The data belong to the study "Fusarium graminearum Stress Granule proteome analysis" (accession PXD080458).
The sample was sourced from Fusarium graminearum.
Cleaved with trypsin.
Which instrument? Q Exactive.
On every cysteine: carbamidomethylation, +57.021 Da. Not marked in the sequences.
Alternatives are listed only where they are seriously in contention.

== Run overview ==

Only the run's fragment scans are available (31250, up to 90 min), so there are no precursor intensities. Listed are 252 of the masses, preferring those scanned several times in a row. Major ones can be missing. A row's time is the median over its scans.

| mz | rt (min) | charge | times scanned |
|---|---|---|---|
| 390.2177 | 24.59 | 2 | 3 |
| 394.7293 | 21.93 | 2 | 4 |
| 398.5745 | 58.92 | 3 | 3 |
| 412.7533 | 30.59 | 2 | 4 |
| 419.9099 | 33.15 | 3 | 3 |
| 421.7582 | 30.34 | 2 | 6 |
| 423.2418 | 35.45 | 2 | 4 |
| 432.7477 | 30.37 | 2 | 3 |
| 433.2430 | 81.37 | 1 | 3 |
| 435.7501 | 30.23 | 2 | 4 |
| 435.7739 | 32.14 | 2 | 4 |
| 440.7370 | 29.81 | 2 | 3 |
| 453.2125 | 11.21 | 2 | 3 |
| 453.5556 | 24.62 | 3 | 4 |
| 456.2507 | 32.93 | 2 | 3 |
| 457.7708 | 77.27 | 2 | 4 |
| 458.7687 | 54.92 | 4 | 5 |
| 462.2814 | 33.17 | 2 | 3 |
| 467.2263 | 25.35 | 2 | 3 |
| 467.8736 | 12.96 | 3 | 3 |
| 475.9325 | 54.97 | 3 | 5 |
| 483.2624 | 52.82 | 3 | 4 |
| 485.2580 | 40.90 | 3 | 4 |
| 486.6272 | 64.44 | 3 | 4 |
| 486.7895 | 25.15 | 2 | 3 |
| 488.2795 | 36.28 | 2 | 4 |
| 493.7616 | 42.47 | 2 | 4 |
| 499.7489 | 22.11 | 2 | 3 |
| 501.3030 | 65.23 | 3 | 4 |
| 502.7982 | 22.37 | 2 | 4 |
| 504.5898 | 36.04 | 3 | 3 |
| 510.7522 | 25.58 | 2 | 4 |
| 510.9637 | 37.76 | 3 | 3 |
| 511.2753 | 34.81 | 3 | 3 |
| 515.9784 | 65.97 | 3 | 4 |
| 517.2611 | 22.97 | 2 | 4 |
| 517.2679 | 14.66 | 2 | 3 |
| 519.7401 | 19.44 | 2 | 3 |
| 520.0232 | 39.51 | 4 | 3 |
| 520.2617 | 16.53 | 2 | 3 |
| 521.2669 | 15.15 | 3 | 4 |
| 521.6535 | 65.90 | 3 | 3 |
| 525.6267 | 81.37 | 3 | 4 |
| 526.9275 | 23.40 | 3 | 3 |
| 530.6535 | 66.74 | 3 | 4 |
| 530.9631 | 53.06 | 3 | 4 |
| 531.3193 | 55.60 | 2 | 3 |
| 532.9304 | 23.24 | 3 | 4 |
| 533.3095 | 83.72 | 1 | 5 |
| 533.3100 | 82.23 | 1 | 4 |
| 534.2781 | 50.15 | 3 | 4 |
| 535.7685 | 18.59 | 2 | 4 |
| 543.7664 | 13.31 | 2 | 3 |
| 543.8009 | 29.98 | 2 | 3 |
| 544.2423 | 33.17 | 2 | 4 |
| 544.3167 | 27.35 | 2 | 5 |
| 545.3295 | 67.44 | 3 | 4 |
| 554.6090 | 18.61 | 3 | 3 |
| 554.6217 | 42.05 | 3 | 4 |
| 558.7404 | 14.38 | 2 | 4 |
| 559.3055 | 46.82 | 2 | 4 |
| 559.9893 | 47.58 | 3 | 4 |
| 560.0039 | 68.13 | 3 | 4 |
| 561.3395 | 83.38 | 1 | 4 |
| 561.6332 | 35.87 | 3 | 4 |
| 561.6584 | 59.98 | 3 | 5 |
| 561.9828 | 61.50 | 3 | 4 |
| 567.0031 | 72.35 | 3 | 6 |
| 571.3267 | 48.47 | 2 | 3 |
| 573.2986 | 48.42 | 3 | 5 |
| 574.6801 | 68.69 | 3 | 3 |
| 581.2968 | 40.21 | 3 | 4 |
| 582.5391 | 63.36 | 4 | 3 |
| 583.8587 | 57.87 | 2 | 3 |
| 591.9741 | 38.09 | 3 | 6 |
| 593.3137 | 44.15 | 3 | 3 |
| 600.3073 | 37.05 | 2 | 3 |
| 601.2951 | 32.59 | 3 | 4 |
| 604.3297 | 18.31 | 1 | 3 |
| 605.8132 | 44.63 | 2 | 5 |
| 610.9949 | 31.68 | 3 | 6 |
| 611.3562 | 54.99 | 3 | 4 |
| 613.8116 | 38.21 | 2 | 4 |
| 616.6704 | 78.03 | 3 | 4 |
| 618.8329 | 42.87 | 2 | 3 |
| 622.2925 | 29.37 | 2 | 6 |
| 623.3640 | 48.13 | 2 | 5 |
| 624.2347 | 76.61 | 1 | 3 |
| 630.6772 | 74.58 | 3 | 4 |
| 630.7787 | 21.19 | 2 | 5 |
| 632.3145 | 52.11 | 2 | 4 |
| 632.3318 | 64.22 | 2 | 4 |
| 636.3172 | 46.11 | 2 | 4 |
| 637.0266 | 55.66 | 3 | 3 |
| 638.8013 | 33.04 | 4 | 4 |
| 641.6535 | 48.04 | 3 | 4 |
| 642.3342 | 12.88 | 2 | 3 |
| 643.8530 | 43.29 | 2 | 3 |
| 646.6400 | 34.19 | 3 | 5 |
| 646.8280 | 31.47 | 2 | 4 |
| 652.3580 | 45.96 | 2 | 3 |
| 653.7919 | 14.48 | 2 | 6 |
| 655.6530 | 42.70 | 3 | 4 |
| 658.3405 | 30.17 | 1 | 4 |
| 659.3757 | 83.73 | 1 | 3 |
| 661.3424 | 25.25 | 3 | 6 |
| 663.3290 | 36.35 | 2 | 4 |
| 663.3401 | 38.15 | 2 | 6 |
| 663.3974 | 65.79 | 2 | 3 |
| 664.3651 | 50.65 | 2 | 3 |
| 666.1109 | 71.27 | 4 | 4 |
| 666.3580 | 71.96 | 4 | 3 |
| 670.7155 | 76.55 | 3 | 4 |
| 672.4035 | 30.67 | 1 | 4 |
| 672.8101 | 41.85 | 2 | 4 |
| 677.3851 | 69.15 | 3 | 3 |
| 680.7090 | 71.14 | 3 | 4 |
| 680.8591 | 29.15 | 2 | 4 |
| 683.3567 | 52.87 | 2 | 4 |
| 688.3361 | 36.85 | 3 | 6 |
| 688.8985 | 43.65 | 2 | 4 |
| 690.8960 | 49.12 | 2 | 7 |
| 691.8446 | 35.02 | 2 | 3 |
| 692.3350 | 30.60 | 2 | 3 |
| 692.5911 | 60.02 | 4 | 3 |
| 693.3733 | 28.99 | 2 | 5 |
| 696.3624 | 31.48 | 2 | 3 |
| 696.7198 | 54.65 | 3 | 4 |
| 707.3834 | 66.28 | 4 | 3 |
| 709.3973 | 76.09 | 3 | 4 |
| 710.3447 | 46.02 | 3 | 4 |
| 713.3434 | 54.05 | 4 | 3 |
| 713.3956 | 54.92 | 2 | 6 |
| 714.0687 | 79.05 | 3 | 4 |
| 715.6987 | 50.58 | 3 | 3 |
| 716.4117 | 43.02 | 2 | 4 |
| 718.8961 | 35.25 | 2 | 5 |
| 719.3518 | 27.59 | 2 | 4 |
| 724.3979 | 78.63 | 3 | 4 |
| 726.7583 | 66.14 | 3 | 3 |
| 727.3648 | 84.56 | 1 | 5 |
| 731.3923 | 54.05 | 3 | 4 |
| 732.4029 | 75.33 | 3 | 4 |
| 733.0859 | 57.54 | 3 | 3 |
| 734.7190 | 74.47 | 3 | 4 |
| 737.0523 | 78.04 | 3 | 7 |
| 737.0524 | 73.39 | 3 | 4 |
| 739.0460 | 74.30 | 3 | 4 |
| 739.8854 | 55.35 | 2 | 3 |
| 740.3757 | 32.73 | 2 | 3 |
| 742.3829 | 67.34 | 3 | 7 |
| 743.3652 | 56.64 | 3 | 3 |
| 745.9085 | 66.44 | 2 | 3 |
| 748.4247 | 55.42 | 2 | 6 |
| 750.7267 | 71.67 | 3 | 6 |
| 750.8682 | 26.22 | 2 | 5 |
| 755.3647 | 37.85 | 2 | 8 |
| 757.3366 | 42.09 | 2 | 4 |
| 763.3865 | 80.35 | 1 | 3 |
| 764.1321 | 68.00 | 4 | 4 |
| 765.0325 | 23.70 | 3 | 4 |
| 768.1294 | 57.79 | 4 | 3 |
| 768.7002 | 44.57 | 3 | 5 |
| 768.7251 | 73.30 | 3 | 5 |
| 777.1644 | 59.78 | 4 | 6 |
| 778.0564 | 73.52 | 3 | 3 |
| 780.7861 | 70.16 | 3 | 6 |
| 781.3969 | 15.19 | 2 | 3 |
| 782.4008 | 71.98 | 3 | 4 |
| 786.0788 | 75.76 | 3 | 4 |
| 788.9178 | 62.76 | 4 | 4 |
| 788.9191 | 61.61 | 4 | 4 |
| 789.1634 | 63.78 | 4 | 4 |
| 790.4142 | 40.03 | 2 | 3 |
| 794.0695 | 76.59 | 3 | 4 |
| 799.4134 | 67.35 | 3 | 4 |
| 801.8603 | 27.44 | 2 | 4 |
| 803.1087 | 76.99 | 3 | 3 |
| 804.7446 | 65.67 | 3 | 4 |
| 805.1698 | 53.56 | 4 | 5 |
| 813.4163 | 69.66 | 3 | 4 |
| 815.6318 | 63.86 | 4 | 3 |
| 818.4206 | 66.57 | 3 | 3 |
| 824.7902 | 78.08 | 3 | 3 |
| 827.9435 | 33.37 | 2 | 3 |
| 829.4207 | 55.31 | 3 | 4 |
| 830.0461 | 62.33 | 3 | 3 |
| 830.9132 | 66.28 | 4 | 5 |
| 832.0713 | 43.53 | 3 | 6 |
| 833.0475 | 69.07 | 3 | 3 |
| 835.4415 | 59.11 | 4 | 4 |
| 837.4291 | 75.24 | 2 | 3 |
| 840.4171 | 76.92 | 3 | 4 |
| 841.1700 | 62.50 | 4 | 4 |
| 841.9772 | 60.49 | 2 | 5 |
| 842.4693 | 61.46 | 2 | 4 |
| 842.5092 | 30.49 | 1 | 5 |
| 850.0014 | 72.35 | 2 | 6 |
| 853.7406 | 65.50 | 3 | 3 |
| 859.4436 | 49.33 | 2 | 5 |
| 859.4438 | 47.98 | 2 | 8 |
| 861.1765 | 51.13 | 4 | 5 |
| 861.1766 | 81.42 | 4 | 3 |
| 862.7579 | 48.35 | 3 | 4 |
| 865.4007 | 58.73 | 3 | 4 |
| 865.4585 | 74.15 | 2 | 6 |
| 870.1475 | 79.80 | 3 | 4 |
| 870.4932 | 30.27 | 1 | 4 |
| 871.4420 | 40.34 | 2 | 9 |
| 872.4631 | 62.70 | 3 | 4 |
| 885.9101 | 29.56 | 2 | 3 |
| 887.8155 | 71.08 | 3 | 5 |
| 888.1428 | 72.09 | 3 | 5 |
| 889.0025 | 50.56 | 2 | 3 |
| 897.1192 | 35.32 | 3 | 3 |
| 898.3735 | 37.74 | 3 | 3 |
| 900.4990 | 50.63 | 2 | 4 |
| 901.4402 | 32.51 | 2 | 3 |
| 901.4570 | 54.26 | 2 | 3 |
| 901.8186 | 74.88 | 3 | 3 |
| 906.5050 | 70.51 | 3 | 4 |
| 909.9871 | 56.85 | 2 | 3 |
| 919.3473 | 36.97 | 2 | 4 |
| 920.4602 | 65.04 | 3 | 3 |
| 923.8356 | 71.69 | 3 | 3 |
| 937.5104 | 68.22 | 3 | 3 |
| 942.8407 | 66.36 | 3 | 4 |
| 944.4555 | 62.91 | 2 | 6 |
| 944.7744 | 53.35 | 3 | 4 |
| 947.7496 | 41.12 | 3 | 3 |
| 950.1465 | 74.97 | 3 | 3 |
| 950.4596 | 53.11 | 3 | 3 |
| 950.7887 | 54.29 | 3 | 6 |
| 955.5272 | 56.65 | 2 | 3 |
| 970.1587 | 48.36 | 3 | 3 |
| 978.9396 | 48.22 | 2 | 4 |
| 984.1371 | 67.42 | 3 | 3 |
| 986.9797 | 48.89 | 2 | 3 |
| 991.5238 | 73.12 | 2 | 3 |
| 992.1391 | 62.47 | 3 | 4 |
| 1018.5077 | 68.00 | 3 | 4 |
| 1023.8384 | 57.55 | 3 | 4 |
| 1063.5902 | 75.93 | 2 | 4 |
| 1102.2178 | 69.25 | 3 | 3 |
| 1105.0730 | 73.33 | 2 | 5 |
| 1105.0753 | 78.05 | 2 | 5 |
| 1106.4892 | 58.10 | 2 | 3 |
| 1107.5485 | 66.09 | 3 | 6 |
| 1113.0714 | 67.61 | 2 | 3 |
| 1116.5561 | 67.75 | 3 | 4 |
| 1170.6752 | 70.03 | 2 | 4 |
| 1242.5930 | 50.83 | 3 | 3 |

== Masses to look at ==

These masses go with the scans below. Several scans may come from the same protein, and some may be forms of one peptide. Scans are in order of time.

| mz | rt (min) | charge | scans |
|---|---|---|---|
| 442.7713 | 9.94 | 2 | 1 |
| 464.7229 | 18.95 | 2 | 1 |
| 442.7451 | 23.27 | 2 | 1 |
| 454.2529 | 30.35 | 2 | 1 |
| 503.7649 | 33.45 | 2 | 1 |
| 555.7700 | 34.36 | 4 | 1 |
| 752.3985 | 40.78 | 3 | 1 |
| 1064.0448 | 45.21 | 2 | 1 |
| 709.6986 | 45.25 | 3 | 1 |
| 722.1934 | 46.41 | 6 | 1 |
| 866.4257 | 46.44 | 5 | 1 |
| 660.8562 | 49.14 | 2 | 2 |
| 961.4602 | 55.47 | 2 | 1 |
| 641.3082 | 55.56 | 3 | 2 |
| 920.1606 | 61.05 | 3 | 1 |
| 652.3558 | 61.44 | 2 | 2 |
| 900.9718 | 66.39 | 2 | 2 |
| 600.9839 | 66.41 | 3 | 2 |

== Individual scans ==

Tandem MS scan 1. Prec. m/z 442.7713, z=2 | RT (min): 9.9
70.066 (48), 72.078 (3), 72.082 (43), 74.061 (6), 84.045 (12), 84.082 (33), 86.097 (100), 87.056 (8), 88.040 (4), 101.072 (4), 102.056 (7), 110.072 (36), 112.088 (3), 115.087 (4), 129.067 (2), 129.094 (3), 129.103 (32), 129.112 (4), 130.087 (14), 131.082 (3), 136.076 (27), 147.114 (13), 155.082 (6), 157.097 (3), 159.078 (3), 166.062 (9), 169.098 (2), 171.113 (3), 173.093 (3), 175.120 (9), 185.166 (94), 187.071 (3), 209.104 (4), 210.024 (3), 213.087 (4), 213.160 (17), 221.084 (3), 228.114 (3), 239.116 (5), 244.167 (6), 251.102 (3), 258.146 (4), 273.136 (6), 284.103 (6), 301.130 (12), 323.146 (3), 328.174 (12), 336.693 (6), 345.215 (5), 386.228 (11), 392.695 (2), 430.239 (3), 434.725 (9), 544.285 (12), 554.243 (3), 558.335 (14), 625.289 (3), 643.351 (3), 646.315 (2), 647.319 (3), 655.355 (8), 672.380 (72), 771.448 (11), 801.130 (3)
Matched peaks: 147.114 = y(1)+, 345.215 = y(3)+, 558.335 = y(5)+, 672.380 = y(6)+, 336.693 = y(6)++, 771.448 = y(7)+, 386.228 = y(7)++, 213.160 = b(2)+, 129.103 = y(1)-H2O+, 130.087 = y(1)-NH3+, 655.355 = y(6)-NH3+, 185.166 = a(2)+, 328.174 = int NGR, 70.066 = imm. P, 72.082 = imm. V, 74.061 = imm. T, 84.082 = imm. K-NH3, 86.097 = imm. L/I, 87.056 = imm. N, 112.088 = imm. R-NH3, 129.112 = imm. R
Top hit: LVNGRPTK 98%
From: Uncharacterized protein (FUG_LOCUS343162, A0A2H3HU43, Gibberella zeae)

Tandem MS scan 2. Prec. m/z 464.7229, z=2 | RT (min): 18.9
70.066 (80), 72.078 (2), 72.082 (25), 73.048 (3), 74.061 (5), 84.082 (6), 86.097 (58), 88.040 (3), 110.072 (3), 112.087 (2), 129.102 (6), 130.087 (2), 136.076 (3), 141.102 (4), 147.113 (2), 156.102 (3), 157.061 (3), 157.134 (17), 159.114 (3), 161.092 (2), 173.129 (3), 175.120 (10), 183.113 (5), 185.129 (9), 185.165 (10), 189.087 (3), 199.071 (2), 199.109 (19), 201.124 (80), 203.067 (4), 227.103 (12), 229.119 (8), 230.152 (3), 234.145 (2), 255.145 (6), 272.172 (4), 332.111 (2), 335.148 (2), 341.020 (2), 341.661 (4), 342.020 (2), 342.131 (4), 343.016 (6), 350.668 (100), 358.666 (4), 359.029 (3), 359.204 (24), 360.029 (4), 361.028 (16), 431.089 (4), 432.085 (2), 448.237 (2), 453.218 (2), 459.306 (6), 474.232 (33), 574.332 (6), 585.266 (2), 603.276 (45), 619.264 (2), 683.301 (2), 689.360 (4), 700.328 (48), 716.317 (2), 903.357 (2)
Matched peaks: 175.120 = y(1)+, 272.172 = y(2)+, 359.204 = y(3)+, 474.232 = y(4)+, 603.276 = y(5)+, 700.328 = y(6)+, 350.668 = y(6)++, 229.119 = b(2)+, 255.145 = y(2)-NH3+, 585.266 = y(5)-H2O+, 683.301 = y(6)-NH3+, 341.661 = y(6)-H2O++, 88.040 = a(1)+, 201.124 = a(2)+, 199.109 = int PE-CO, 203.067 = int DS, 227.103 = int PE, 332.111 = int EDS, 342.131 = int PED, 70.066 = imm. P, 86.097 = imm. L/I, 112.087 = imm. R-NH3
Top hit: DLPEDSPR 99%
From: Uncharacterized protein (FUG_LOCUS343162, A0A2H3HU43, Gibberella zeae)

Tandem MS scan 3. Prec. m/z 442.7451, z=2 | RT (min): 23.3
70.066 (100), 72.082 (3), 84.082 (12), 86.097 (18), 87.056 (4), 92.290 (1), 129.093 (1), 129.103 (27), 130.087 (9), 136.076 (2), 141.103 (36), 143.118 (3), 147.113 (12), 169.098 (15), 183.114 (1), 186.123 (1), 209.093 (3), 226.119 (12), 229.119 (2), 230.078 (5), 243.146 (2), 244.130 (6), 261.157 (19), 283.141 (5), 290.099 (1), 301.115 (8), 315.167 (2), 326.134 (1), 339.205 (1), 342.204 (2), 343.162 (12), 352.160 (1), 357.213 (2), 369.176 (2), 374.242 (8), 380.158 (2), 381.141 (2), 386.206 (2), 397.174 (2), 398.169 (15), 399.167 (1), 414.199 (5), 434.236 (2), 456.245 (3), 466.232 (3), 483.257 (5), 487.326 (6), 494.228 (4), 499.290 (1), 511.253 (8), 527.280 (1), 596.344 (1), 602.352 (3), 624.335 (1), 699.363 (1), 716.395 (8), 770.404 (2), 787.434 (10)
Matched peaks: 147.113 = y(1)+, 261.157 = y(2)+, 374.242 = y(3)+, 487.326 = y(4)+, 602.352 = y(5)+, 716.395 = y(6)+, 787.434 = y(7)+, 169.098 = b(2)+, 283.141 = b(3)+, 398.169 = b(4)+, 511.253 = b(5)+, 624.335 = b(6)+, 129.103 = y(1)-H2O+, 130.087 = y(1)-NH3+, 243.146 = y(2)-H2O+, 244.130 = y(2)-NH3+, 357.213 = y(3)-NH3+, 699.363 = y(6)-NH3+, 770.404 = y(7)-NH3+, 380.158 = b(4)-H2O+, 381.141 = b(4)-NH3+, 494.228 = b(5)-NH3+, 141.103 = a(2)+, 483.257 = a(5)+, 596.344 = a(6)+, 434.236 = parent-NH3++, 229.119 = int DL, 230.078 = int ND, 301.115 = int AND, 342.204 = int DLL, 343.162 = int NDL, 414.199 = int ANDL, 456.245 = int NDLL, 70.066 = imm. P, 84.082 = imm. K-NH3, 86.097 = imm. L/I, 87.056 = imm. N
Top hit: PANDLLNK 90%

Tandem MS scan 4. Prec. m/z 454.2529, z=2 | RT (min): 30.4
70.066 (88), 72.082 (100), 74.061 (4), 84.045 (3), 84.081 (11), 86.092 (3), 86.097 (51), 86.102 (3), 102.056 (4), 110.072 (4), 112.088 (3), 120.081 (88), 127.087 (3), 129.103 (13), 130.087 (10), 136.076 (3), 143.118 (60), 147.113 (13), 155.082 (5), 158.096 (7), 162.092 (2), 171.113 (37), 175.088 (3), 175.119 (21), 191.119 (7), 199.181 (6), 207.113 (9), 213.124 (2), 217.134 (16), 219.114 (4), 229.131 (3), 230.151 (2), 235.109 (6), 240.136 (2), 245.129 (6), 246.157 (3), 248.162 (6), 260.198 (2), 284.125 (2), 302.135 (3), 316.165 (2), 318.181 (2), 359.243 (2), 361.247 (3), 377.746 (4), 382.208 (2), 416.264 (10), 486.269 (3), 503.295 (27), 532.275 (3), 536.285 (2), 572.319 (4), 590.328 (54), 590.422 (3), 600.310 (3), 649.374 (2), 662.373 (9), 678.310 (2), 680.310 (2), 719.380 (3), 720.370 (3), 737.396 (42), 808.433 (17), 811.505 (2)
Matched peaks: 175.119 = y(1)+, 246.157 = y(2)+, 359.243 = y(3)+, 416.264 = y(4)+, 503.295 = y(5)+, 590.328 = y(6)+, 737.396 = y(7)+, 808.433 = y(8)+, 171.113 = b(2)+, 318.181 = b(3)+, 229.131 = y(2)-NH3+, 486.269 = y(5)-NH3+, 572.319 = y(6)-H2O+, 719.380 = y(7)-H2O+, 720.370 = y(7)-NH3+, 143.118 = a(2)+, 191.119 = int AF-CO, 207.113 = int FS-CO, 219.114 = int AF, 235.109 = int FS, 72.082 = imm. V, 86.097 = imm. L/I, 112.088 = imm. R-NH3, 120.081 = imm. F
Top hit: VAFSSGLAR 99%
From: DUF155 domain-containing protein (FUG_LOCUS296807, A0A2H3H3K9, Gibberella zeae)

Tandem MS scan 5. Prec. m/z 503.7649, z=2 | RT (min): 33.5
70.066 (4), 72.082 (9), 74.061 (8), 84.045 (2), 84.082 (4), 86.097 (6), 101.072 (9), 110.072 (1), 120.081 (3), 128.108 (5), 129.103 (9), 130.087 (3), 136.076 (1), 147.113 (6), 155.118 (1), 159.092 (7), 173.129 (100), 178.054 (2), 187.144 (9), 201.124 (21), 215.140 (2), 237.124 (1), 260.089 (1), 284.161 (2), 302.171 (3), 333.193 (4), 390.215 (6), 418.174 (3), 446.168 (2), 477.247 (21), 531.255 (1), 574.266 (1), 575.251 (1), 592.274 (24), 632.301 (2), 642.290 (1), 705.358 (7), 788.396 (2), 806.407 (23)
Matched peaks: none
Top hit: unknown

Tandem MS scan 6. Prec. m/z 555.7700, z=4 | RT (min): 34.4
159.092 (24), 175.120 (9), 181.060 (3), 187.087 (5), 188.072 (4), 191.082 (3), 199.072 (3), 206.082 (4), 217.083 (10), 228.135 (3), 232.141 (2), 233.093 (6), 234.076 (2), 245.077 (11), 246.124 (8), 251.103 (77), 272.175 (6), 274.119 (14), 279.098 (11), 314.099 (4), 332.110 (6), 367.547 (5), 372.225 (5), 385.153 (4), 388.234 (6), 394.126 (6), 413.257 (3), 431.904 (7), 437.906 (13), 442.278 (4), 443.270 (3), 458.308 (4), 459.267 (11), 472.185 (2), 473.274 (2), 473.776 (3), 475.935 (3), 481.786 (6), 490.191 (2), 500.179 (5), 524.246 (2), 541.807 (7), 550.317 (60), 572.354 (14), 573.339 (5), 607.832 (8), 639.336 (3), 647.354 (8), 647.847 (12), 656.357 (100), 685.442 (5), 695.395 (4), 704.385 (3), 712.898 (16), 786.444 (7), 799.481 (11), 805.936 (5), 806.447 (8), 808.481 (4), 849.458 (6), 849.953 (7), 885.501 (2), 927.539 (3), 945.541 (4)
Matched peaks: 175.120 = y(1)+, 442.278 = y(4)+, 413.257 = y(7)++, 481.786 = y(8)++, 550.317 = y(9)++, 607.832 = y(10)++, 656.357 = y(11)++, 437.906 = y(11)+++, 712.898 = y(12)++, 805.936 = y(13)++, 849.458 = y(14)++, 279.098 = b(2)+, 394.126 = b(3)+, 695.395 = y(6)-NH3+, 808.481 = y(7)-NH3+, 945.541 = y(8)-NH3+, 473.274 = y(8)-NH3++, 541.807 = y(9)-NH3++, 647.354 = y(11)-H2O++, 647.847 = y(11)-NH3++, 704.385 = y(12)-NH3++, 251.103 = a(2)+, 199.072 = int ES-H2O, 217.083 = int ES, 228.135 = int IN, 245.077 = int DE, 246.124 = int SW-CO, 274.119 = int SW, 314.099 = int DES-H2O, 332.110 = int DES, 159.092 = imm. W, 849.953 = y(14)++ isotope
Top hit: DYDESWIPDHHINRPVAR 99%
From: Uncharacterized protein (FUG_LOCUS343162, A0A2H3HU43, Gibberella zeae)

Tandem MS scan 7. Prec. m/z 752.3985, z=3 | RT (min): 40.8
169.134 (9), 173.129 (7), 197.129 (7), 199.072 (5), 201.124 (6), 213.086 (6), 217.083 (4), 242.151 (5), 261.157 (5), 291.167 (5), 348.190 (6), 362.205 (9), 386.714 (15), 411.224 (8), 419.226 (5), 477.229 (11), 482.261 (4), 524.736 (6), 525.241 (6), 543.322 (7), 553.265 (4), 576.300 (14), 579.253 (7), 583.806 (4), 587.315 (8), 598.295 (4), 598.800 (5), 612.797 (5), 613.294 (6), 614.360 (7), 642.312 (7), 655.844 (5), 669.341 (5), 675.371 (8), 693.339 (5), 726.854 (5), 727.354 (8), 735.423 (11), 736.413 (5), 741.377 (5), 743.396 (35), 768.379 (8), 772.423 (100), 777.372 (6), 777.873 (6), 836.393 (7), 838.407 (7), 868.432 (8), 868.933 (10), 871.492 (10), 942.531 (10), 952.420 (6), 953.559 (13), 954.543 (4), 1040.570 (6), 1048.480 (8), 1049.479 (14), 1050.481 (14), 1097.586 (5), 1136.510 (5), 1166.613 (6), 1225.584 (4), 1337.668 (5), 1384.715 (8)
Matched peaks: 291.167 = y(3)+, 362.205 = y(4)+, 477.229 = y(5)+, 576.300 = y(6)+, 675.371 = y(7)+, 772.423 = y(8)+, 386.714 = y(8)++, 871.492 = y(9)+, 942.531 = y(10)+, 543.322 = b(5)+, 614.360 = b(6)+, 743.396 = b(7)+, 1040.570 = b(10)+, 1097.586 = b(11)+, 1384.715 = b(14)+, 1166.613 = b(12)-H2O+, 583.806 = b(12)-H2O++, 169.134 = int VP-CO, 173.129 = int TV-CO, 197.129 = int VP, 199.072 = int SE-H2O, 201.124 = int TV, 217.083 = int SE, 411.224 = int AEPL, 482.261 = int PVVDA
Top hit: KTVDVAEPLSGSEAVPVVDASGK 99%
From: Uncharacterized protein (FUG_LOCUS343162, A0A2H3HU43, Gibberella zeae)

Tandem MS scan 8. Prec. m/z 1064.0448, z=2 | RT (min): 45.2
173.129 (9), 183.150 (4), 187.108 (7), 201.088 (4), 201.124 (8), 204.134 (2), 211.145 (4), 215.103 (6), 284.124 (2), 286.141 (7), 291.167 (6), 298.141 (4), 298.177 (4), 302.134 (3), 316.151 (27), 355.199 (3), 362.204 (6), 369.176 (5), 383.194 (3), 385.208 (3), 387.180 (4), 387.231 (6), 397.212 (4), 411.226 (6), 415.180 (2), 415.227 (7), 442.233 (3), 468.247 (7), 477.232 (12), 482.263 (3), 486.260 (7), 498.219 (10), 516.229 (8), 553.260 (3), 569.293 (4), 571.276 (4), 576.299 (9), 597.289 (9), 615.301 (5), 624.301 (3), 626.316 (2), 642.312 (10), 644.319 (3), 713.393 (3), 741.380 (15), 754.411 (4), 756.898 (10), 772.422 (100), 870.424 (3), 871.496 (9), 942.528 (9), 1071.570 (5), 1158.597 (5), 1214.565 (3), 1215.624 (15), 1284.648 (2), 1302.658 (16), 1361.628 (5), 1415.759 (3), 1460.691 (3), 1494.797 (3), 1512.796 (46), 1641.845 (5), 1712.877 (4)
Relative to scan 7, the neutral mass is about 128.10 Da lighter. Shared peaks include that scan's y(3)+, y(4)+, y(5)+, y(6)+, y(8)+, y(9)+ and y(10)+. Shifted by that mass: that scan's b(6)+ to 486.260 (b(5)+ here), b(7)+ to 615.301 (b(6)+ here).
Matched peaks: 204.134 = y(2)+, 291.167 = y(3)+, 362.204 = y(4)+, 477.232 = y(5)+, 576.299 = y(6)+, 772.422 = y(8)+, 871.496 = y(9)+, 942.528 = y(10)+, 1071.570 = y(11)+, 1158.597 = y(12)+, 1215.624 = y(13)+, 1302.658 = y(14)+, 1512.796 = y(16)+, 756.898 = y(16)++, 1641.845 = y(17)+, 1712.877 = y(18)+, 201.124 = b(2)+, 316.151 = b(3)+, 486.260 = b(5)+, 615.301 = b(6)+, 187.108 = y(2)-NH3+, 754.411 = y(8)-H2O+, 1284.648 = y(14)-H2O+, 1494.797 = y(16)-H2O+, 298.141 = b(3)-H2O+, 397.212 = b(4)-H2O+, 468.247 = b(5)-H2O+, 597.289 = b(6)-H2O+, 173.129 = a(2)+, 183.150 = int PL-CO, 201.088 = int AE, 211.145 = int PL, 215.103 = int VD, 286.141 = int DVA, 298.177 = int PLS, 355.199 = int PLSG, 385.208 = int VDVA, 411.226 = int AEPL, 442.233 = int PLSGS, 482.263 = int PVVDA, 569.293 = int PVVDAS, 571.276 = int PLSGSE
Top hit: TVDVAEPLSGSEAVPVVDASGK 99%
From: Uncharacterized protein (FUG_LOCUS343162, A0A2H3HU43, Gibberella zeae)

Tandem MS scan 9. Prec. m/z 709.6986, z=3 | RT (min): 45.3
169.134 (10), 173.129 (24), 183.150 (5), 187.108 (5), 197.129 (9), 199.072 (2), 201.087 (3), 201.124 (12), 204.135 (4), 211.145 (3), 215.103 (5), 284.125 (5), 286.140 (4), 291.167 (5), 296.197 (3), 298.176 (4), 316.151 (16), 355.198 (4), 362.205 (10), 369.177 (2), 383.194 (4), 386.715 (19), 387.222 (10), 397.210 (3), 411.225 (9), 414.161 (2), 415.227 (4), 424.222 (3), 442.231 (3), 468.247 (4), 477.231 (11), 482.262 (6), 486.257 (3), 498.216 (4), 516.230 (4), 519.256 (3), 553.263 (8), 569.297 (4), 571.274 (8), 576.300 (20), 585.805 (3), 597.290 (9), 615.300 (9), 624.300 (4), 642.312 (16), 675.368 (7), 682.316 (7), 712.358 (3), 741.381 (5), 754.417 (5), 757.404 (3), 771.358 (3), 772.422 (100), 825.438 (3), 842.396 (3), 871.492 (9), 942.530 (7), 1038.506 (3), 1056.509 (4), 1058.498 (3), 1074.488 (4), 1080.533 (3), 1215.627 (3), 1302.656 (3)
Same neutral mass as scan 8, in a different charge state and at about the same time. Recurring here: scan 8's y(4)+, y(5)+, y(6)+, y(8)+, y(9)+, y(10)+, y(13)+ and y(14)+.
Matched peaks: 204.135 = y(2)+, 291.167 = y(3)+, 362.205 = y(4)+, 477.231 = y(5)+, 576.300 = y(6)+, 675.368 = y(7)+, 772.422 = y(8)+, 386.715 = y(8)++, 871.492 = y(9)+, 942.530 = y(10)+, 1215.627 = y(13)+, 1302.656 = y(14)+, 201.124 = b(2)+, 316.151 = b(3)+, 486.257 = b(5)+, 615.300 = b(6)+, 712.358 = b(7)+, 825.438 = b(8)+, 187.108 = y(2)-NH3+, 754.417 = y(8)-H2O+, 397.210 = b(4)-H2O+, 468.247 = b(5)-H2O+, 597.290 = b(6)-H2O+, 1038.506 = b(11)-H2O+, 173.129 = a(2)+, 169.134 = int VP-CO, 183.150 = int PL-CO, 197.129 = int VP, 201.087 = int AE, 211.145 = int PL, 215.103 = int VD, 286.140 = int DVA, 296.197 = int VPV, 298.176 = int PLS, 355.198 = int PLSG, 411.225 = int AEPL, 442.231 = int PLSGS, 482.262 = int PVVDA, 569.297 = int PVVDAS, 571.274 = int PLSGSE
Top hit: TVDVAEPLSGSEAVPVVDASGK 99%
From: Uncharacterized protein (FUG_LOCUS343162, A0A2H3HU43, Gibberella zeae)

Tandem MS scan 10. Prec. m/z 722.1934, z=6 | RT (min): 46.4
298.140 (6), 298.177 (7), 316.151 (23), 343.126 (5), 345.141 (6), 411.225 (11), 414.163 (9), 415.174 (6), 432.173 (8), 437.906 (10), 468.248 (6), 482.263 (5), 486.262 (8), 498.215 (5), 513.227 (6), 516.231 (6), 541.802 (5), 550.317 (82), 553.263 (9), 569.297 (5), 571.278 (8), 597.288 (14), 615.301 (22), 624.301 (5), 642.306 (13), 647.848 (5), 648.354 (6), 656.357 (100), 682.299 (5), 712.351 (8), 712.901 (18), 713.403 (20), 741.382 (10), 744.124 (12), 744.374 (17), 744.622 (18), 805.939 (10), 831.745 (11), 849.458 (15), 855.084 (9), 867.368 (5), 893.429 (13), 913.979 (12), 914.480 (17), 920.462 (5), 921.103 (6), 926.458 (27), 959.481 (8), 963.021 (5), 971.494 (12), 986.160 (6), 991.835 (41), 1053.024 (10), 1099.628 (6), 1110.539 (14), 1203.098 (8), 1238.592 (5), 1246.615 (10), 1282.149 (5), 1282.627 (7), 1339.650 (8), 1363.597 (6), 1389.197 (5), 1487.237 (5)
Against scan 6, this peptide measures about 2108.07 Da heavier. The peaks in common include scan 6's y(9)++, y(11)++, y(11)+++, y(12)++, y(13)++ and y(14)++.
Matched peaks: 1099.628 = y(9)+, 550.317 = y(9)++, 656.357 = y(11)++, 437.906 = y(11)+++, 712.901 = y(12)++, 805.939 = y(13)++, 849.458 = y(14)++, 913.979 = y(15)++, 971.494 = y(16)++, 1053.024 = y(17)++, 1110.539 = y(18)++, 1203.098 = y(20)++, 1246.615 = y(21)++, 1282.149 = y(22)++, 855.084 = y(22)+++, 1339.650 = y(23)++, 893.429 = y(23)+++, 1389.197 = y(24)++, 926.458 = y(24)+++, 959.481 = y(25)+++, 1487.237 = y(26)++, 991.835 = y(26)+++, 316.151 = b(3)+, 486.262 = b(5)+, 615.301 = b(6)+, 712.351 = b(7)+, 541.802 = y(9)-NH3++, 647.848 = y(11)-NH3++, 298.140 = b(3)-H2O+, 468.248 = b(5)-H2O+, 597.288 = b(6)-H2O+, 1238.592 = b(13)-H2O+, 298.177 = int PLS, 345.141 = int GSEA, 411.225 = int AEPL, 482.263 = int PVVDA, 569.297 = int PVVDAS, 571.278 = int PLSGSE, 648.354 = y(11)-NH3++ isotope, 713.403 = y(12)++ isotope, 914.480 = y(15)++ isotope
Top hit: TVDVAEPLSGSEAVPVVDASGKDYDESWIPDHHINRPVAR 99%
From: Uncharacterized protein (FUG_LOCUS343162, A0A2H3HU43, Gibberella zeae)

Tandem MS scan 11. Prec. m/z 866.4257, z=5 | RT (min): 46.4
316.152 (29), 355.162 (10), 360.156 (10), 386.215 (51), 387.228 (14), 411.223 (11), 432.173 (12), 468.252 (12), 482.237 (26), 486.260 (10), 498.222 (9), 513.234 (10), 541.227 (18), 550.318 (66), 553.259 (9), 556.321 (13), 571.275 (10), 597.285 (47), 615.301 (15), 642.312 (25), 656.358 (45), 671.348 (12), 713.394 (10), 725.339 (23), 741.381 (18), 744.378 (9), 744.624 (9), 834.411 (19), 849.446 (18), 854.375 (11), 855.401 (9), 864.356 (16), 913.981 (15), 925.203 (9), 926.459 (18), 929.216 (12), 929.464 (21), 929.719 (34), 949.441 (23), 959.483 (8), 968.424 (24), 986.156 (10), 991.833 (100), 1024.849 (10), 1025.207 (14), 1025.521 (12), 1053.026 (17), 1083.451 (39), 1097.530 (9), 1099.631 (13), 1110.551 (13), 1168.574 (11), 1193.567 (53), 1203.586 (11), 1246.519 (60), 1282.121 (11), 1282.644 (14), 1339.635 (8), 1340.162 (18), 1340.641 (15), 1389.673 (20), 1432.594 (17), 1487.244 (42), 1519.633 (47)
The same neutral mass as scan 10, in a different charge state and at about the same time. The peaks in common include scan 10's y(17)++, y(18)++, y(22)++, y(23)++, y(24)+++, y(25)+++, y(26)++ and y(26)+++.
Matched peaks: 1099.631 = y(9)+, 550.318 = y(9)++, 656.358 = y(11)++, 849.446 = y(14)++, 913.981 = y(15)++, 1053.026 = y(17)++, 1110.551 = y(18)++, 1282.121 = y(22)++, 1339.635 = y(23)++, 926.459 = y(24)+++, 959.483 = y(25)+++, 1487.244 = y(26)++, 991.833 = y(26)+++, 1024.849 = y(27)+++, 1168.574 = y(32)+++, 316.152 = b(3)+, 486.260 = b(5)+, 615.301 = b(6)+, 468.252 = b(5)-H2O+, 597.285 = b(6)-H2O+, 411.223 = int AEPL, 571.275 = int PLSGSE
Top hit: TVDVAEPLSGSEAVPVVDASGKDYDESWIPDHHINRPVAR 90%
From: Uncharacterized protein (FUG_LOCUS343162, A0A2H3HU43, Gibberella zeae)

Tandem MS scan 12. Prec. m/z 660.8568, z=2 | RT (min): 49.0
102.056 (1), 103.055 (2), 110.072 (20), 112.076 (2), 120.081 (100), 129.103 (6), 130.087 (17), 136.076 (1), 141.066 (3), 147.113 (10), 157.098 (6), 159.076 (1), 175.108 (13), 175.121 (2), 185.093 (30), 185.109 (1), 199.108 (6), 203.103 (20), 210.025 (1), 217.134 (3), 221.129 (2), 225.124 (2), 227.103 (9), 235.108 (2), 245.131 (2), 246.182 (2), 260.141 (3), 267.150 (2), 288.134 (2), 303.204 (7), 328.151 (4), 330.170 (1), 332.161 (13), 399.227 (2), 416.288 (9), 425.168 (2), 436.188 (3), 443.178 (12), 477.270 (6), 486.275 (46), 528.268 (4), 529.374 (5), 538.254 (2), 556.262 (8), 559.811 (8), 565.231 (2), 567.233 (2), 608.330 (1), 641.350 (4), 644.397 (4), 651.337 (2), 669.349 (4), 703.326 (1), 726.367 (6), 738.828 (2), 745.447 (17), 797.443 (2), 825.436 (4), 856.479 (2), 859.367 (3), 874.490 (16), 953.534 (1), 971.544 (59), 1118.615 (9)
Matched peaks: 147.113 = y(1)+, 246.182 = y(2)+, 303.204 = y(3)+, 416.288 = y(4)+, 529.374 = y(5)+, 644.397 = y(6)+, 745.447 = y(7)+, 874.490 = y(8)+, 971.544 = y(9)+, 486.275 = y(9)++, 1118.615 = y(10)+, 559.811 = y(10)++, 203.103 = b(2)+, 129.103 = y(1)-H2O+, 130.087 = y(1)-NH3+, 856.479 = y(8)-H2O+, 953.534 = y(9)-H2O+, 477.270 = y(9)-H2O++, 185.093 = b(2)-H2O+, 332.161 = b(3)-H2O+, 175.108 = a(2)+, 157.098 = int GV, 199.108 = int PE-CO, 217.134 = int FP-CO, 227.103 = int PE, 245.131 = int FP, 328.151 = int PET, 330.170 = int TDI, 399.227 = int DILG, 443.178 = int PETD, 556.262 = int PETDI, 669.349 = int PETDIL, 102.056 = imm. E, 120.081 = imm. F
Top hit: TTFPETDILGVK 99%
From: Uncharacterized protein (FUG_LOCUS343162, A0A2H3HU43, Gibberella zeae)

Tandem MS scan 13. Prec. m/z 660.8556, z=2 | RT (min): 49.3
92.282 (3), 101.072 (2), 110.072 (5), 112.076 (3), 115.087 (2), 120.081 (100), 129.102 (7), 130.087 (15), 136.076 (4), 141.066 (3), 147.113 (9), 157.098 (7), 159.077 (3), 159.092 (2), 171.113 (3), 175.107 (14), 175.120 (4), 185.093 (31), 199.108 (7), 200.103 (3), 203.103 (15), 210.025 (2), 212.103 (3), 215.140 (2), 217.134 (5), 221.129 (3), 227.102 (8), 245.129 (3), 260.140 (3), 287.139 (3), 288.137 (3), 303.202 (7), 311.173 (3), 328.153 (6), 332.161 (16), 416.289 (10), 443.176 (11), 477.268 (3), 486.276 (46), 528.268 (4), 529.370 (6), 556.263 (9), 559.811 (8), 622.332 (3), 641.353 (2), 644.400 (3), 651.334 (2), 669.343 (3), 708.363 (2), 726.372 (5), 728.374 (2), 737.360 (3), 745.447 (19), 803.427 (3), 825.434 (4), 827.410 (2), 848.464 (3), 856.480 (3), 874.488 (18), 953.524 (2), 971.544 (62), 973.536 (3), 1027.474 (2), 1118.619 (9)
The same precursor as scan 12 and at about the same time. Recurring here: scan 12's y(5)+, y(6)+, y(7)+, y(8)+, y(9)+, y(9)++, y(10)+ and y(10)++.
Matched peaks: 147.113 = y(1)+, 303.202 = y(3)+, 416.289 = y(4)+, 529.370 = y(5)+, 644.400 = y(6)+, 745.447 = y(7)+, 874.488 = y(8)+, 971.544 = y(9)+, 486.276 = y(9)++, 1118.619 = y(10)+, 559.811 = y(10)++, 203.103 = b(2)+, 129.102 = y(1)-H2O+, 130.087 = y(1)-NH3+, 856.480 = y(8)-H2O+, 953.524 = y(9)-H2O+, 477.268 = y(9)-H2O++, 185.093 = b(2)-H2O+, 332.161 = b(3)-H2O+, 175.107 = a(2)+, 157.098 = int GV, 171.113 = int LG, 199.108 = int PE-CO, 217.134 = int FP-CO, 227.102 = int PE, 245.129 = int FP, 328.153 = int PET, 443.176 = int PETD, 556.263 = int PETDI, 120.081 = imm. F
Top hit: TTFPETDILGVK 99%
From: Uncharacterized protein (FUG_LOCUS343162, A0A2H3HU43, Gibberella zeae)

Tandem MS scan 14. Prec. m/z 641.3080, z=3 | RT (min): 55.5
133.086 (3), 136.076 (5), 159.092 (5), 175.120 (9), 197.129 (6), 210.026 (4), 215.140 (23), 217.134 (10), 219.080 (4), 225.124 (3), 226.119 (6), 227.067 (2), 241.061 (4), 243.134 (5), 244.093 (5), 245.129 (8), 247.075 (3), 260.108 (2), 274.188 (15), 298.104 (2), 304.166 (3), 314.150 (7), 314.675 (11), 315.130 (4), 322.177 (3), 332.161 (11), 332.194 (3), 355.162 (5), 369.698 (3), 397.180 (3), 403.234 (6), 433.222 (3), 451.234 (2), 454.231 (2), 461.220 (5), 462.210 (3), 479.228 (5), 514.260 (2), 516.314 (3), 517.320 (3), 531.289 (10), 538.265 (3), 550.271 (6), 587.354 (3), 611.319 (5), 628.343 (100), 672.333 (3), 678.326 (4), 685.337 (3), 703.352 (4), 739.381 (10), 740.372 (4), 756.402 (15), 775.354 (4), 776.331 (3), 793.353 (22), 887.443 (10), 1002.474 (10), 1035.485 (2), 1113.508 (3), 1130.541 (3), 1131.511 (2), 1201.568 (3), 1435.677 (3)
Matched peaks: 175.120 = y(1)+, 274.188 = y(2)+, 403.234 = y(3)+, 531.289 = y(4)+, 628.343 = y(5)+, 314.675 = y(5)++, 756.402 = y(6)+, 887.443 = y(7)+, 1002.474 = y(8)+, 1130.541 = y(9)+, 1201.568 = y(10)+, 1435.677 = y(12)+, 243.134 = b(2)+, 1035.485 = b(9)+, 514.260 = y(4)-NH3+, 611.319 = y(5)-NH3+, 739.381 = y(6)-NH3+, 369.698 = y(6)-H2O++, 1113.508 = y(9)-NH3+, 225.124 = b(2)-H2O+, 322.177 = b(3)-H2O+, 703.352 = b(6)-H2O+, 215.140 = a(2)+, 217.134 = int PF-CO, 219.080 = int DM-CO, 226.119 = int QP, 244.093 = int QD, 245.129 = int PF, 247.075 = int DM, 260.108 = int MQ, 314.150 = int PFS-H2O, 315.130 = int AQD, 332.161 = int PFS, 355.162 = int PQE, 454.231 = int PQEV, 479.228 = int PFSF, 550.271 = int PFSFA, 678.326 = int PFSFAQ
Top hit: ELPFSFAQDMQPQEVR 99%
From: Uncharacterized protein (FUG_LOCUS343162, A0A2H3HU43, Gibberella zeae)

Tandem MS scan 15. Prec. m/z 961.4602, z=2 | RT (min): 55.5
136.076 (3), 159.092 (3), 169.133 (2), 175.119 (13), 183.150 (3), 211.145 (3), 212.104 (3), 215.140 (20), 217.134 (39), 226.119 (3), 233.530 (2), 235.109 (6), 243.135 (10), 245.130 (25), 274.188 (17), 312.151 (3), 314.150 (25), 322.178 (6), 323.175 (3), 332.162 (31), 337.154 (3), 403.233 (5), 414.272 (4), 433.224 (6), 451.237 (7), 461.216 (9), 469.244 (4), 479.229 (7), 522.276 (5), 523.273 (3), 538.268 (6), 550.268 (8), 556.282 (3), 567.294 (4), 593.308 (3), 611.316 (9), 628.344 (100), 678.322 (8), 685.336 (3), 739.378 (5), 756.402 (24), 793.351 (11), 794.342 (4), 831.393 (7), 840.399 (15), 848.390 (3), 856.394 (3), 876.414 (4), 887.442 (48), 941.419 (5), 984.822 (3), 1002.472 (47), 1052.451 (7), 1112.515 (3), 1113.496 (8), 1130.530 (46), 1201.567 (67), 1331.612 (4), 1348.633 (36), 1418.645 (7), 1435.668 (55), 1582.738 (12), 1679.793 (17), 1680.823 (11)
Same neutral mass as scan 14, at another charge and at about the same time. The peaks in common include scan 14's y(3)+, y(5)+, y(6)+, y(7)+, y(8)+, y(9)+, y(10)+ and y(12)+.
Matched peaks: 175.119 = y(1)+, 274.188 = y(2)+, 403.233 = y(3)+, 628.344 = y(5)+, 756.402 = y(6)+, 887.442 = y(7)+, 1002.472 = y(8)+, 1130.530 = y(9)+, 1201.567 = y(10)+, 1348.633 = y(11)+, 1435.668 = y(12)+, 1582.738 = y(13)+, 1679.793 = y(14)+, 840.399 = y(14)++, 243.135 = b(2)+, 611.316 = y(5)-NH3+, 739.378 = y(6)-NH3+, 1112.515 = y(9)-H2O+, 1113.496 = y(9)-NH3+, 1331.612 = y(11)-NH3+, 1418.645 = y(12)-NH3+, 831.393 = y(14)-H2O++, 322.178 = b(3)-H2O+, 469.244 = b(4)-H2O+, 556.282 = b(5)-H2O+, 215.140 = a(2)+, 183.150 = int LP-CO, 211.145 = int LP, 217.134 = int PF-CO, 226.119 = int QP, 235.109 = int FS, 245.130 = int PF, 314.150 = int PFS-H2O, 332.162 = int PFS, 479.229 = int PFSF, 550.268 = int PFSFA
Top hit: ELPFSFAQDMQPQEVR 99%
From: Uncharacterized protein (FUG_LOCUS343162, A0A2H3HU43, Gibberella zeae)

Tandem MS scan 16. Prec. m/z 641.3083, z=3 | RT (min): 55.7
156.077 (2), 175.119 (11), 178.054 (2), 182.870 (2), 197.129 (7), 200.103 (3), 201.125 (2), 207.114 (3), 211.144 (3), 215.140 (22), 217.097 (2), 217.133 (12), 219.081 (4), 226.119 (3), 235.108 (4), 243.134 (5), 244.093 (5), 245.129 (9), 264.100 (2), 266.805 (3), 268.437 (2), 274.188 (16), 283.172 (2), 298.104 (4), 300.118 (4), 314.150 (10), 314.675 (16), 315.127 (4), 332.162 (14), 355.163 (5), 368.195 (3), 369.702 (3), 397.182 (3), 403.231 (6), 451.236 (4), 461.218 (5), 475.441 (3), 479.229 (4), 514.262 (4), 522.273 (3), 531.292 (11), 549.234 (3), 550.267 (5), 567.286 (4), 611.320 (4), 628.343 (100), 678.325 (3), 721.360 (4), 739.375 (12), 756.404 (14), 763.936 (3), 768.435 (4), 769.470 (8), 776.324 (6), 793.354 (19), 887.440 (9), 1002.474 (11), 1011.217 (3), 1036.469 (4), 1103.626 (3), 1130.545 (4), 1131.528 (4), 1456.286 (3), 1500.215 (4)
Same precursor as scan 14 and at about the same time. Shared peaks include that scan's y(2)+, y(3)+, y(4)+, y(5)+, y(5)++, y(6)+, y(7)+ and y(8)+.
Matched peaks: 175.119 = y(1)+, 274.188 = y(2)+, 403.231 = y(3)+, 531.292 = y(4)+, 628.343 = y(5)+, 314.675 = y(5)++, 756.404 = y(6)+, 887.440 = y(7)+, 1002.474 = y(8)+, 243.134 = b(2)+, 721.360 = b(6)+, 514.262 = y(4)-NH3+, 611.320 = y(5)-NH3+, 739.375 = y(6)-NH3+, 369.702 = y(6)-H2O++, 215.140 = a(2)+, 200.103 = int AQ, 207.114 = int FS-CO, 211.144 = int LP, 217.097 = int FS-H2O, 217.133 = int PF-CO, 226.119 = int QP, 235.108 = int FS, 244.093 = int QD, 245.129 = int PF, 314.150 = int PFS-H2O, 332.162 = int PFS, 355.163 = int PQE, 479.229 = int PFSF, 550.267 = int PFSFA, 678.325 = int PFSFAQ
Top hit: ELPFSFAQDMQPQEVR 99%
From: Uncharacterized protein (FUG_LOCUS343162, A0A2H3HU43, Gibberella zeae)

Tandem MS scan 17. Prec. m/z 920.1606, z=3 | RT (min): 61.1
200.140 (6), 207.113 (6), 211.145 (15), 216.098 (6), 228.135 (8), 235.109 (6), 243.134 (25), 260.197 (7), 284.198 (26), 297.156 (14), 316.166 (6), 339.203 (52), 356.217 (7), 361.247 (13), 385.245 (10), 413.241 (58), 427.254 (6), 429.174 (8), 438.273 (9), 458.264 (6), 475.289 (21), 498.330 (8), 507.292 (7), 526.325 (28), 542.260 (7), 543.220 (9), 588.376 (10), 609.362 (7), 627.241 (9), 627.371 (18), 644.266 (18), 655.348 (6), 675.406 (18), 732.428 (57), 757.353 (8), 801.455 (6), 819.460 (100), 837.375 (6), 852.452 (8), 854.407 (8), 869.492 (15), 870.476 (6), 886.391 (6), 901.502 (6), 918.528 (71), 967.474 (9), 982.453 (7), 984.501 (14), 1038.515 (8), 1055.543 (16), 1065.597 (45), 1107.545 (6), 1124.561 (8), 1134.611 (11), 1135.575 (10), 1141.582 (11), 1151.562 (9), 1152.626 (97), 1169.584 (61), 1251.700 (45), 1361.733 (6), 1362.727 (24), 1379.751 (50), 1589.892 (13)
Matched peaks: 260.197 = y(2)+, 361.247 = y(3)+, 475.289 = y(4)+, 588.376 = y(5)+, 675.406 = y(6)+, 732.428 = y(7)+, 819.460 = y(8)+, 918.528 = y(9)+, 1065.597 = y(10)+, 1152.626 = y(11)+, 1251.700 = y(12)+, 1379.751 = y(13)+, 1589.892 = y(15)+, 284.198 = b(3)+, 413.241 = b(4)+, 526.325 = b(5)+, 627.371 = b(6)+, 984.501 = b(9)+, 1055.543 = b(10)+, 1169.584 = b(11)+, 458.264 = y(4)-NH3+, 801.455 = y(8)-H2O+, 901.502 = y(9)-NH3+, 1134.611 = y(11)-H2O+, 1362.727 = y(13)-NH3+, 609.362 = b(6)-H2O+, 852.452 = b(8)-NH3+, 967.474 = b(9)-NH3+, 1038.515 = b(10)-NH3+, 1151.562 = b(11)-H2O+, 385.245 = a(4)+, 498.330 = a(5)+, 1141.582 = a(11)+, 200.140 = int QV-CO, 207.113 = int SF-CO, 211.145 = int PI, 216.098 = int TN, 228.135 = int QV, 235.109 = int SF, 243.134 = int IE, 339.203 = int PIQ, 356.217 = int IEI, 429.174 = int NQDA, 438.273 = int PIQV
Top hit: AVIEITNQDANPIQVSFVSGSLNTLK 99%
From: Uncharacterized protein (FUG_LOCUS343162, A0A2H3HU43, Gibberella zeae)

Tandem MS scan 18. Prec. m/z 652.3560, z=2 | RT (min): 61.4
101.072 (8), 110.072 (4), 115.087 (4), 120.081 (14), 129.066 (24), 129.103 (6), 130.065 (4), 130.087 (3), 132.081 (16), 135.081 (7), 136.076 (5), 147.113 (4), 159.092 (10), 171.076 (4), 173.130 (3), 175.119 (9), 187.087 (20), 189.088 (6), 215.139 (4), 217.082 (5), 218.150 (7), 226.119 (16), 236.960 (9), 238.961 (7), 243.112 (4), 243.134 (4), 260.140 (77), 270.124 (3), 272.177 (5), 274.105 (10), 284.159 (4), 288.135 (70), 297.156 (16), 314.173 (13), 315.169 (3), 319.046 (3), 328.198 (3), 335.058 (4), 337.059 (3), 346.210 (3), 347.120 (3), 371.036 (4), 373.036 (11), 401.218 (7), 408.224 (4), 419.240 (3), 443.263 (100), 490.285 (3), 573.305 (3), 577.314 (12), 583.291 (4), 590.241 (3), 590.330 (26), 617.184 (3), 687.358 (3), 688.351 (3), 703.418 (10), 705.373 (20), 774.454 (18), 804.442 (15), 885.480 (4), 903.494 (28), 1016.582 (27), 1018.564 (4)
Matched peaks: 147.113 = y(1)+, 218.150 = y(2)+, 346.210 = y(3)+, 443.263 = y(4)+, 590.330 = y(5)+, 703.418 = y(6)+, 774.454 = y(7)+, 903.494 = y(8)+, 1016.582 = y(9)+, 288.135 = b(2)+, 401.218 = b(3)+, 129.103 = y(1)-H2O+, 130.087 = y(1)-NH3+, 328.198 = y(3)-H2O+, 573.305 = y(5)-NH3+, 885.480 = y(8)-H2O+, 270.124 = b(2)-H2O+, 583.291 = b(5)-H2O+, 260.140 = a(2)+, 215.139 = int IE-CO, 226.119 = int PQ, 243.134 = int IE, 297.156 = int PQA, 314.173 = int IEA, 101.072 = imm. Q, 120.081 = imm. F, 159.092 = imm. W
Top hit: TWIEALFPQAK 99%
From: Uncharacterized protein (FUG_LOCUS343162, A0A2H3HU43, Gibberella zeae)

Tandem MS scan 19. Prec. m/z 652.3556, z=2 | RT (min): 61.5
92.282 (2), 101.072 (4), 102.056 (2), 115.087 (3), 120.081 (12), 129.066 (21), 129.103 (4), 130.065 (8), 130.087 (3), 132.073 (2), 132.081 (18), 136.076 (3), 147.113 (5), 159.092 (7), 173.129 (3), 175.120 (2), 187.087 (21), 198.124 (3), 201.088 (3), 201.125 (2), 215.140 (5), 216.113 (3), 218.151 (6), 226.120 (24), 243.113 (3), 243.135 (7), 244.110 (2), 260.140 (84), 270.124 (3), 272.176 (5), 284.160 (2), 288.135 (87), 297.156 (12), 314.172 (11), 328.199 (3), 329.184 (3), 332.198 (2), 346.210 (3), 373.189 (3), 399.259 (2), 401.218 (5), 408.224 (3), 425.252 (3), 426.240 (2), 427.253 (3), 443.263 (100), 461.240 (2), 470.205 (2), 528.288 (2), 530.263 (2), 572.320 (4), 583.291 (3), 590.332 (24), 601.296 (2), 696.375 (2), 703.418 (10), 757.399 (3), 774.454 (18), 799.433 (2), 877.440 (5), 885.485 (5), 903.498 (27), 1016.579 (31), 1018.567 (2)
Same precursor as scan 18 and at about the same time. The peaks in common include scan 18's y(2)+, y(3)+, y(4)+, y(5)+, y(6)+, y(7)+, y(8)+ and y(9)+.
Matched peaks: 147.113 = y(1)+, 218.151 = y(2)+, 346.210 = y(3)+, 443.263 = y(4)+, 590.332 = y(5)+, 703.418 = y(6)+, 774.454 = y(7)+, 903.498 = y(8)+, 1016.579 = y(9)+, 288.135 = b(2)+, 401.218 = b(3)+, 530.263 = b(4)+, 601.296 = b(5)+, 129.103 = y(1)-H2O+, 130.087 = y(1)-NH3+, 201.125 = y(2)-NH3+, 328.199 = y(3)-H2O+, 329.184 = y(3)-NH3+, 425.252 = y(4)-H2O+, 426.240 = y(4)-NH3+, 885.485 = y(8)-H2O+, 270.124 = b(2)-H2O+, 583.291 = b(5)-H2O+, 696.375 = b(6)-H2O+, 260.140 = a(2)+, 198.124 = int PQ-CO, 201.088 = int EA, 215.140 = int IE-CO, 226.120 = int PQ, 243.135 = int IE, 297.156 = int PQA, 314.172 = int IEA, 332.198 = int ALF, 373.189 = int FPQ, 461.240 = int EALF, 101.072 = imm. Q, 102.056 = imm. E, 120.081 = imm. F, 159.092 = imm. W
Top hit: TWIEALFPQAK 99%
From: Uncharacterized protein (FUG_LOCUS343162, A0A2H3HU43, Gibberella zeae)

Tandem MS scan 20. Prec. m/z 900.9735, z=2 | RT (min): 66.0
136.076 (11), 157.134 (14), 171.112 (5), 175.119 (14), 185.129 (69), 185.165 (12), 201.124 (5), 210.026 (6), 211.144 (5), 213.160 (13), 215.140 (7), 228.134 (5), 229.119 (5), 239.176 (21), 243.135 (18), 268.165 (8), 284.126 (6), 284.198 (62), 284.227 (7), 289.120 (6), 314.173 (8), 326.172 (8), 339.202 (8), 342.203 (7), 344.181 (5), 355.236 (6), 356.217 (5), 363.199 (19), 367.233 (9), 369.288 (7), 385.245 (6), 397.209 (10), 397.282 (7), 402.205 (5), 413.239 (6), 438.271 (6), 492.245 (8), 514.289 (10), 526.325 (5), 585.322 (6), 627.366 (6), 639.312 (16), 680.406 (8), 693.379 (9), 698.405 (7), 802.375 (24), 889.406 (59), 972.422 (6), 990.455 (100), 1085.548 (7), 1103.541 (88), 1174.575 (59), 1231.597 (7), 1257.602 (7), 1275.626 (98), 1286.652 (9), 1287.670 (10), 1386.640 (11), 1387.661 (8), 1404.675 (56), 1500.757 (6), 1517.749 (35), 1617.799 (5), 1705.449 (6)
Matched peaks: 175.119 = y(1)+, 363.199 = y(3)+, 492.245 = y(4)+, 639.312 = y(5)+, 802.375 = y(6)+, 889.406 = y(7)+, 990.455 = y(8)+, 1103.541 = y(9)+, 1174.575 = y(10)+, 1275.626 = y(11)+, 1404.675 = y(12)+, 1517.749 = y(13)+, 185.129 = b(2)+, 284.198 = b(3)+, 397.282 = b(4)+, 526.325 = b(5)+, 698.405 = b(7)+, 680.406 = b(7)-H2O+, 157.134 = a(2)+, 369.288 = a(4)+, 171.112 = int AV, 185.165 = int VL-CO, 213.160 = int VL, 215.140 = int LT, 243.135 = int LE, 326.172 = int LET-H2O, 342.203 = int VLE, 344.181 = int LET, 413.239 = int AVLE, 136.076 = imm. Y
Top hit: LAVLETALTSYFESTR 99%
From: DUF155 domain-containing protein (FUG_LOCUS296807, A0A2H3H3K9, Gibberella zeae)

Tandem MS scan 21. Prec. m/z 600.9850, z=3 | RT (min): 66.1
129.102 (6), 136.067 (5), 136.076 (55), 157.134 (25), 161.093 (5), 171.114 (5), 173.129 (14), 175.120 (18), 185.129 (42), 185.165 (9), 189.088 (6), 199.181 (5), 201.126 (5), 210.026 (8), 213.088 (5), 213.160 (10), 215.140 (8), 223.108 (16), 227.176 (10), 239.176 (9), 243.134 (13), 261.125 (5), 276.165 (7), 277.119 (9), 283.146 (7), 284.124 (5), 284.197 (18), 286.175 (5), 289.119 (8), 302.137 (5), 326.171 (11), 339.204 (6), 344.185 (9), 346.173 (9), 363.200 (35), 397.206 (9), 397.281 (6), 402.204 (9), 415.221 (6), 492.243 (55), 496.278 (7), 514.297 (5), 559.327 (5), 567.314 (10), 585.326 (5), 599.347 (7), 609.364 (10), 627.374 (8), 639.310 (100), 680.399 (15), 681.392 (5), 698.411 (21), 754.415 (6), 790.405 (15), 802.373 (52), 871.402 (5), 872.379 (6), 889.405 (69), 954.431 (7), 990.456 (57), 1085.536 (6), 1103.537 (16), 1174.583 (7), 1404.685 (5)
The same neutral mass as scan 20, in a different charge state and at about the same time. Recurring here: that scan's y(4)+, y(5)+, y(6)+, y(7)+, y(8)+, y(9)+, y(10)+ and y(12)+.
Matched peaks: 175.120 = y(1)+, 276.165 = y(2)+, 363.200 = y(3)+, 492.243 = y(4)+, 639.310 = y(5)+, 802.373 = y(6)+, 889.405 = y(7)+, 990.456 = y(8)+, 1103.537 = y(9)+, 1174.583 = y(10)+, 1404.685 = y(12)+, 185.129 = b(2)+, 284.197 = b(3)+, 397.281 = b(4)+, 627.374 = b(6)+, 698.411 = b(7)+, 346.173 = y(3)-NH3+, 871.402 = y(7)-H2O+, 872.379 = y(7)-NH3+, 1085.536 = y(9)-H2O+, 609.364 = b(6)-H2O+, 680.399 = b(7)-H2O+, 157.134 = a(2)+, 161.093 = int TS-CO, 171.114 = int AV, 185.165 = int VL-CO, 189.088 = int TS, 213.160 = int VL, 215.140 = int LT, 243.134 = int LE, 277.119 = int FE, 284.124 = int ETA-H2O, 286.175 = int TAL, 302.137 = int ETA, 326.171 = int LET-H2O, 344.185 = int LET, 415.221 = int LETA, 136.076 = imm. Y
Top hit: LAVLETALTSYFESTR 99%
From: DUF155 domain-containing protein (FUG_LOCUS296807, A0A2H3H3K9, Gibberella zeae)

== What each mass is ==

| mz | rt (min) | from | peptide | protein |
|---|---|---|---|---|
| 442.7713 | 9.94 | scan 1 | LVNGRPTK | Uncharacterized protein (A0A2H3HU43) |
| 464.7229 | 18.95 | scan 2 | DLPEDSPR | Uncharacterized protein (A0A2H3HU43) |
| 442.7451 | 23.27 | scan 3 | PANDLLNK | - |
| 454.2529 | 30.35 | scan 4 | VAFSSGLAR | DUF155 domain-containing protein (A0A2H3H3K9) |
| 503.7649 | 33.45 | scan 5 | no label | - |
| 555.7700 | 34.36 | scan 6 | DYDESWIPDHHINRPVAR | Uncharacterized protein (A0A2H3HU43) |
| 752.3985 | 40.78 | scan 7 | KTVDVAEPLSGSEAVPVVDASGK | Uncharacterized protein (A0A2H3HU43) |
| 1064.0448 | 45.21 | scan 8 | TVDVAEPLSGSEAVPVVDASGK | Uncharacterized protein (A0A2H3HU43) |
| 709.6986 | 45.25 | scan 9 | TVDVAEPLSGSEAVPVVDASGK | Uncharacterized protein (A0A2H3HU43) |
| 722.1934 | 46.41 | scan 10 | TVDVAEPLSGSEAVPVVDASGKDYDESWIPDHHINRPVAR | Uncharacterized protein (A0A2H3HU43) |
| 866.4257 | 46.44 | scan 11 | TVDVAEPLSGSEAVPVVDASGKDYDESWIPDHHINRPVAR | Uncharacterized protein (A0A2H3HU43) |
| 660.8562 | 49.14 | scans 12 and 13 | TTFPETDILGVK | Uncharacterized protein (A0A2H3HU43) |
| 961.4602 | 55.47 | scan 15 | ELPFSFAQDMQPQEVR | Uncharacterized protein (A0A2H3HU43) |
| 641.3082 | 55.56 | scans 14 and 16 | ELPFSFAQDMQPQEVR | Uncharacterized protein (A0A2H3HU43) |
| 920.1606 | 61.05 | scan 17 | AVIEITNQDANPIQVSFVSGSLNTLK | Uncharacterized protein (A0A2H3HU43) |
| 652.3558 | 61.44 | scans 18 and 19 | TWIEALFPQAK | Uncharacterized protein (A0A2H3HU43) |
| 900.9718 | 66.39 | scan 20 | LAVLETALTSYFESTR | DUF155 domain-containing protein (A0A2H3H3K9) |
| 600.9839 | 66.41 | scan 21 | LAVLETALTSYFESTR | DUF155 domain-containing protein (A0A2H3H3K9) |

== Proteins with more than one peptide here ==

- Scans 1, 2, 6, 7, 8, 9, 10, 11, 12, 13, 14, 15, 16, 17, 18 and 19: 10 peptides of Uncharacterized protein (FUG_LOCUS343162, A0A2H3HU43, Gibberella zeae). These scans cover residues 40-93, 117-132, 191-201 and 211-251 of its 265 residues.
- Scans 4, 20 and 21: 2 peptides of DUF155 domain-containing protein (FUG_LOCUS296807, A0A2H3H3K9, Gibberella zeae). These scans cover residues 244-252 and 256-271 of its 414 residues.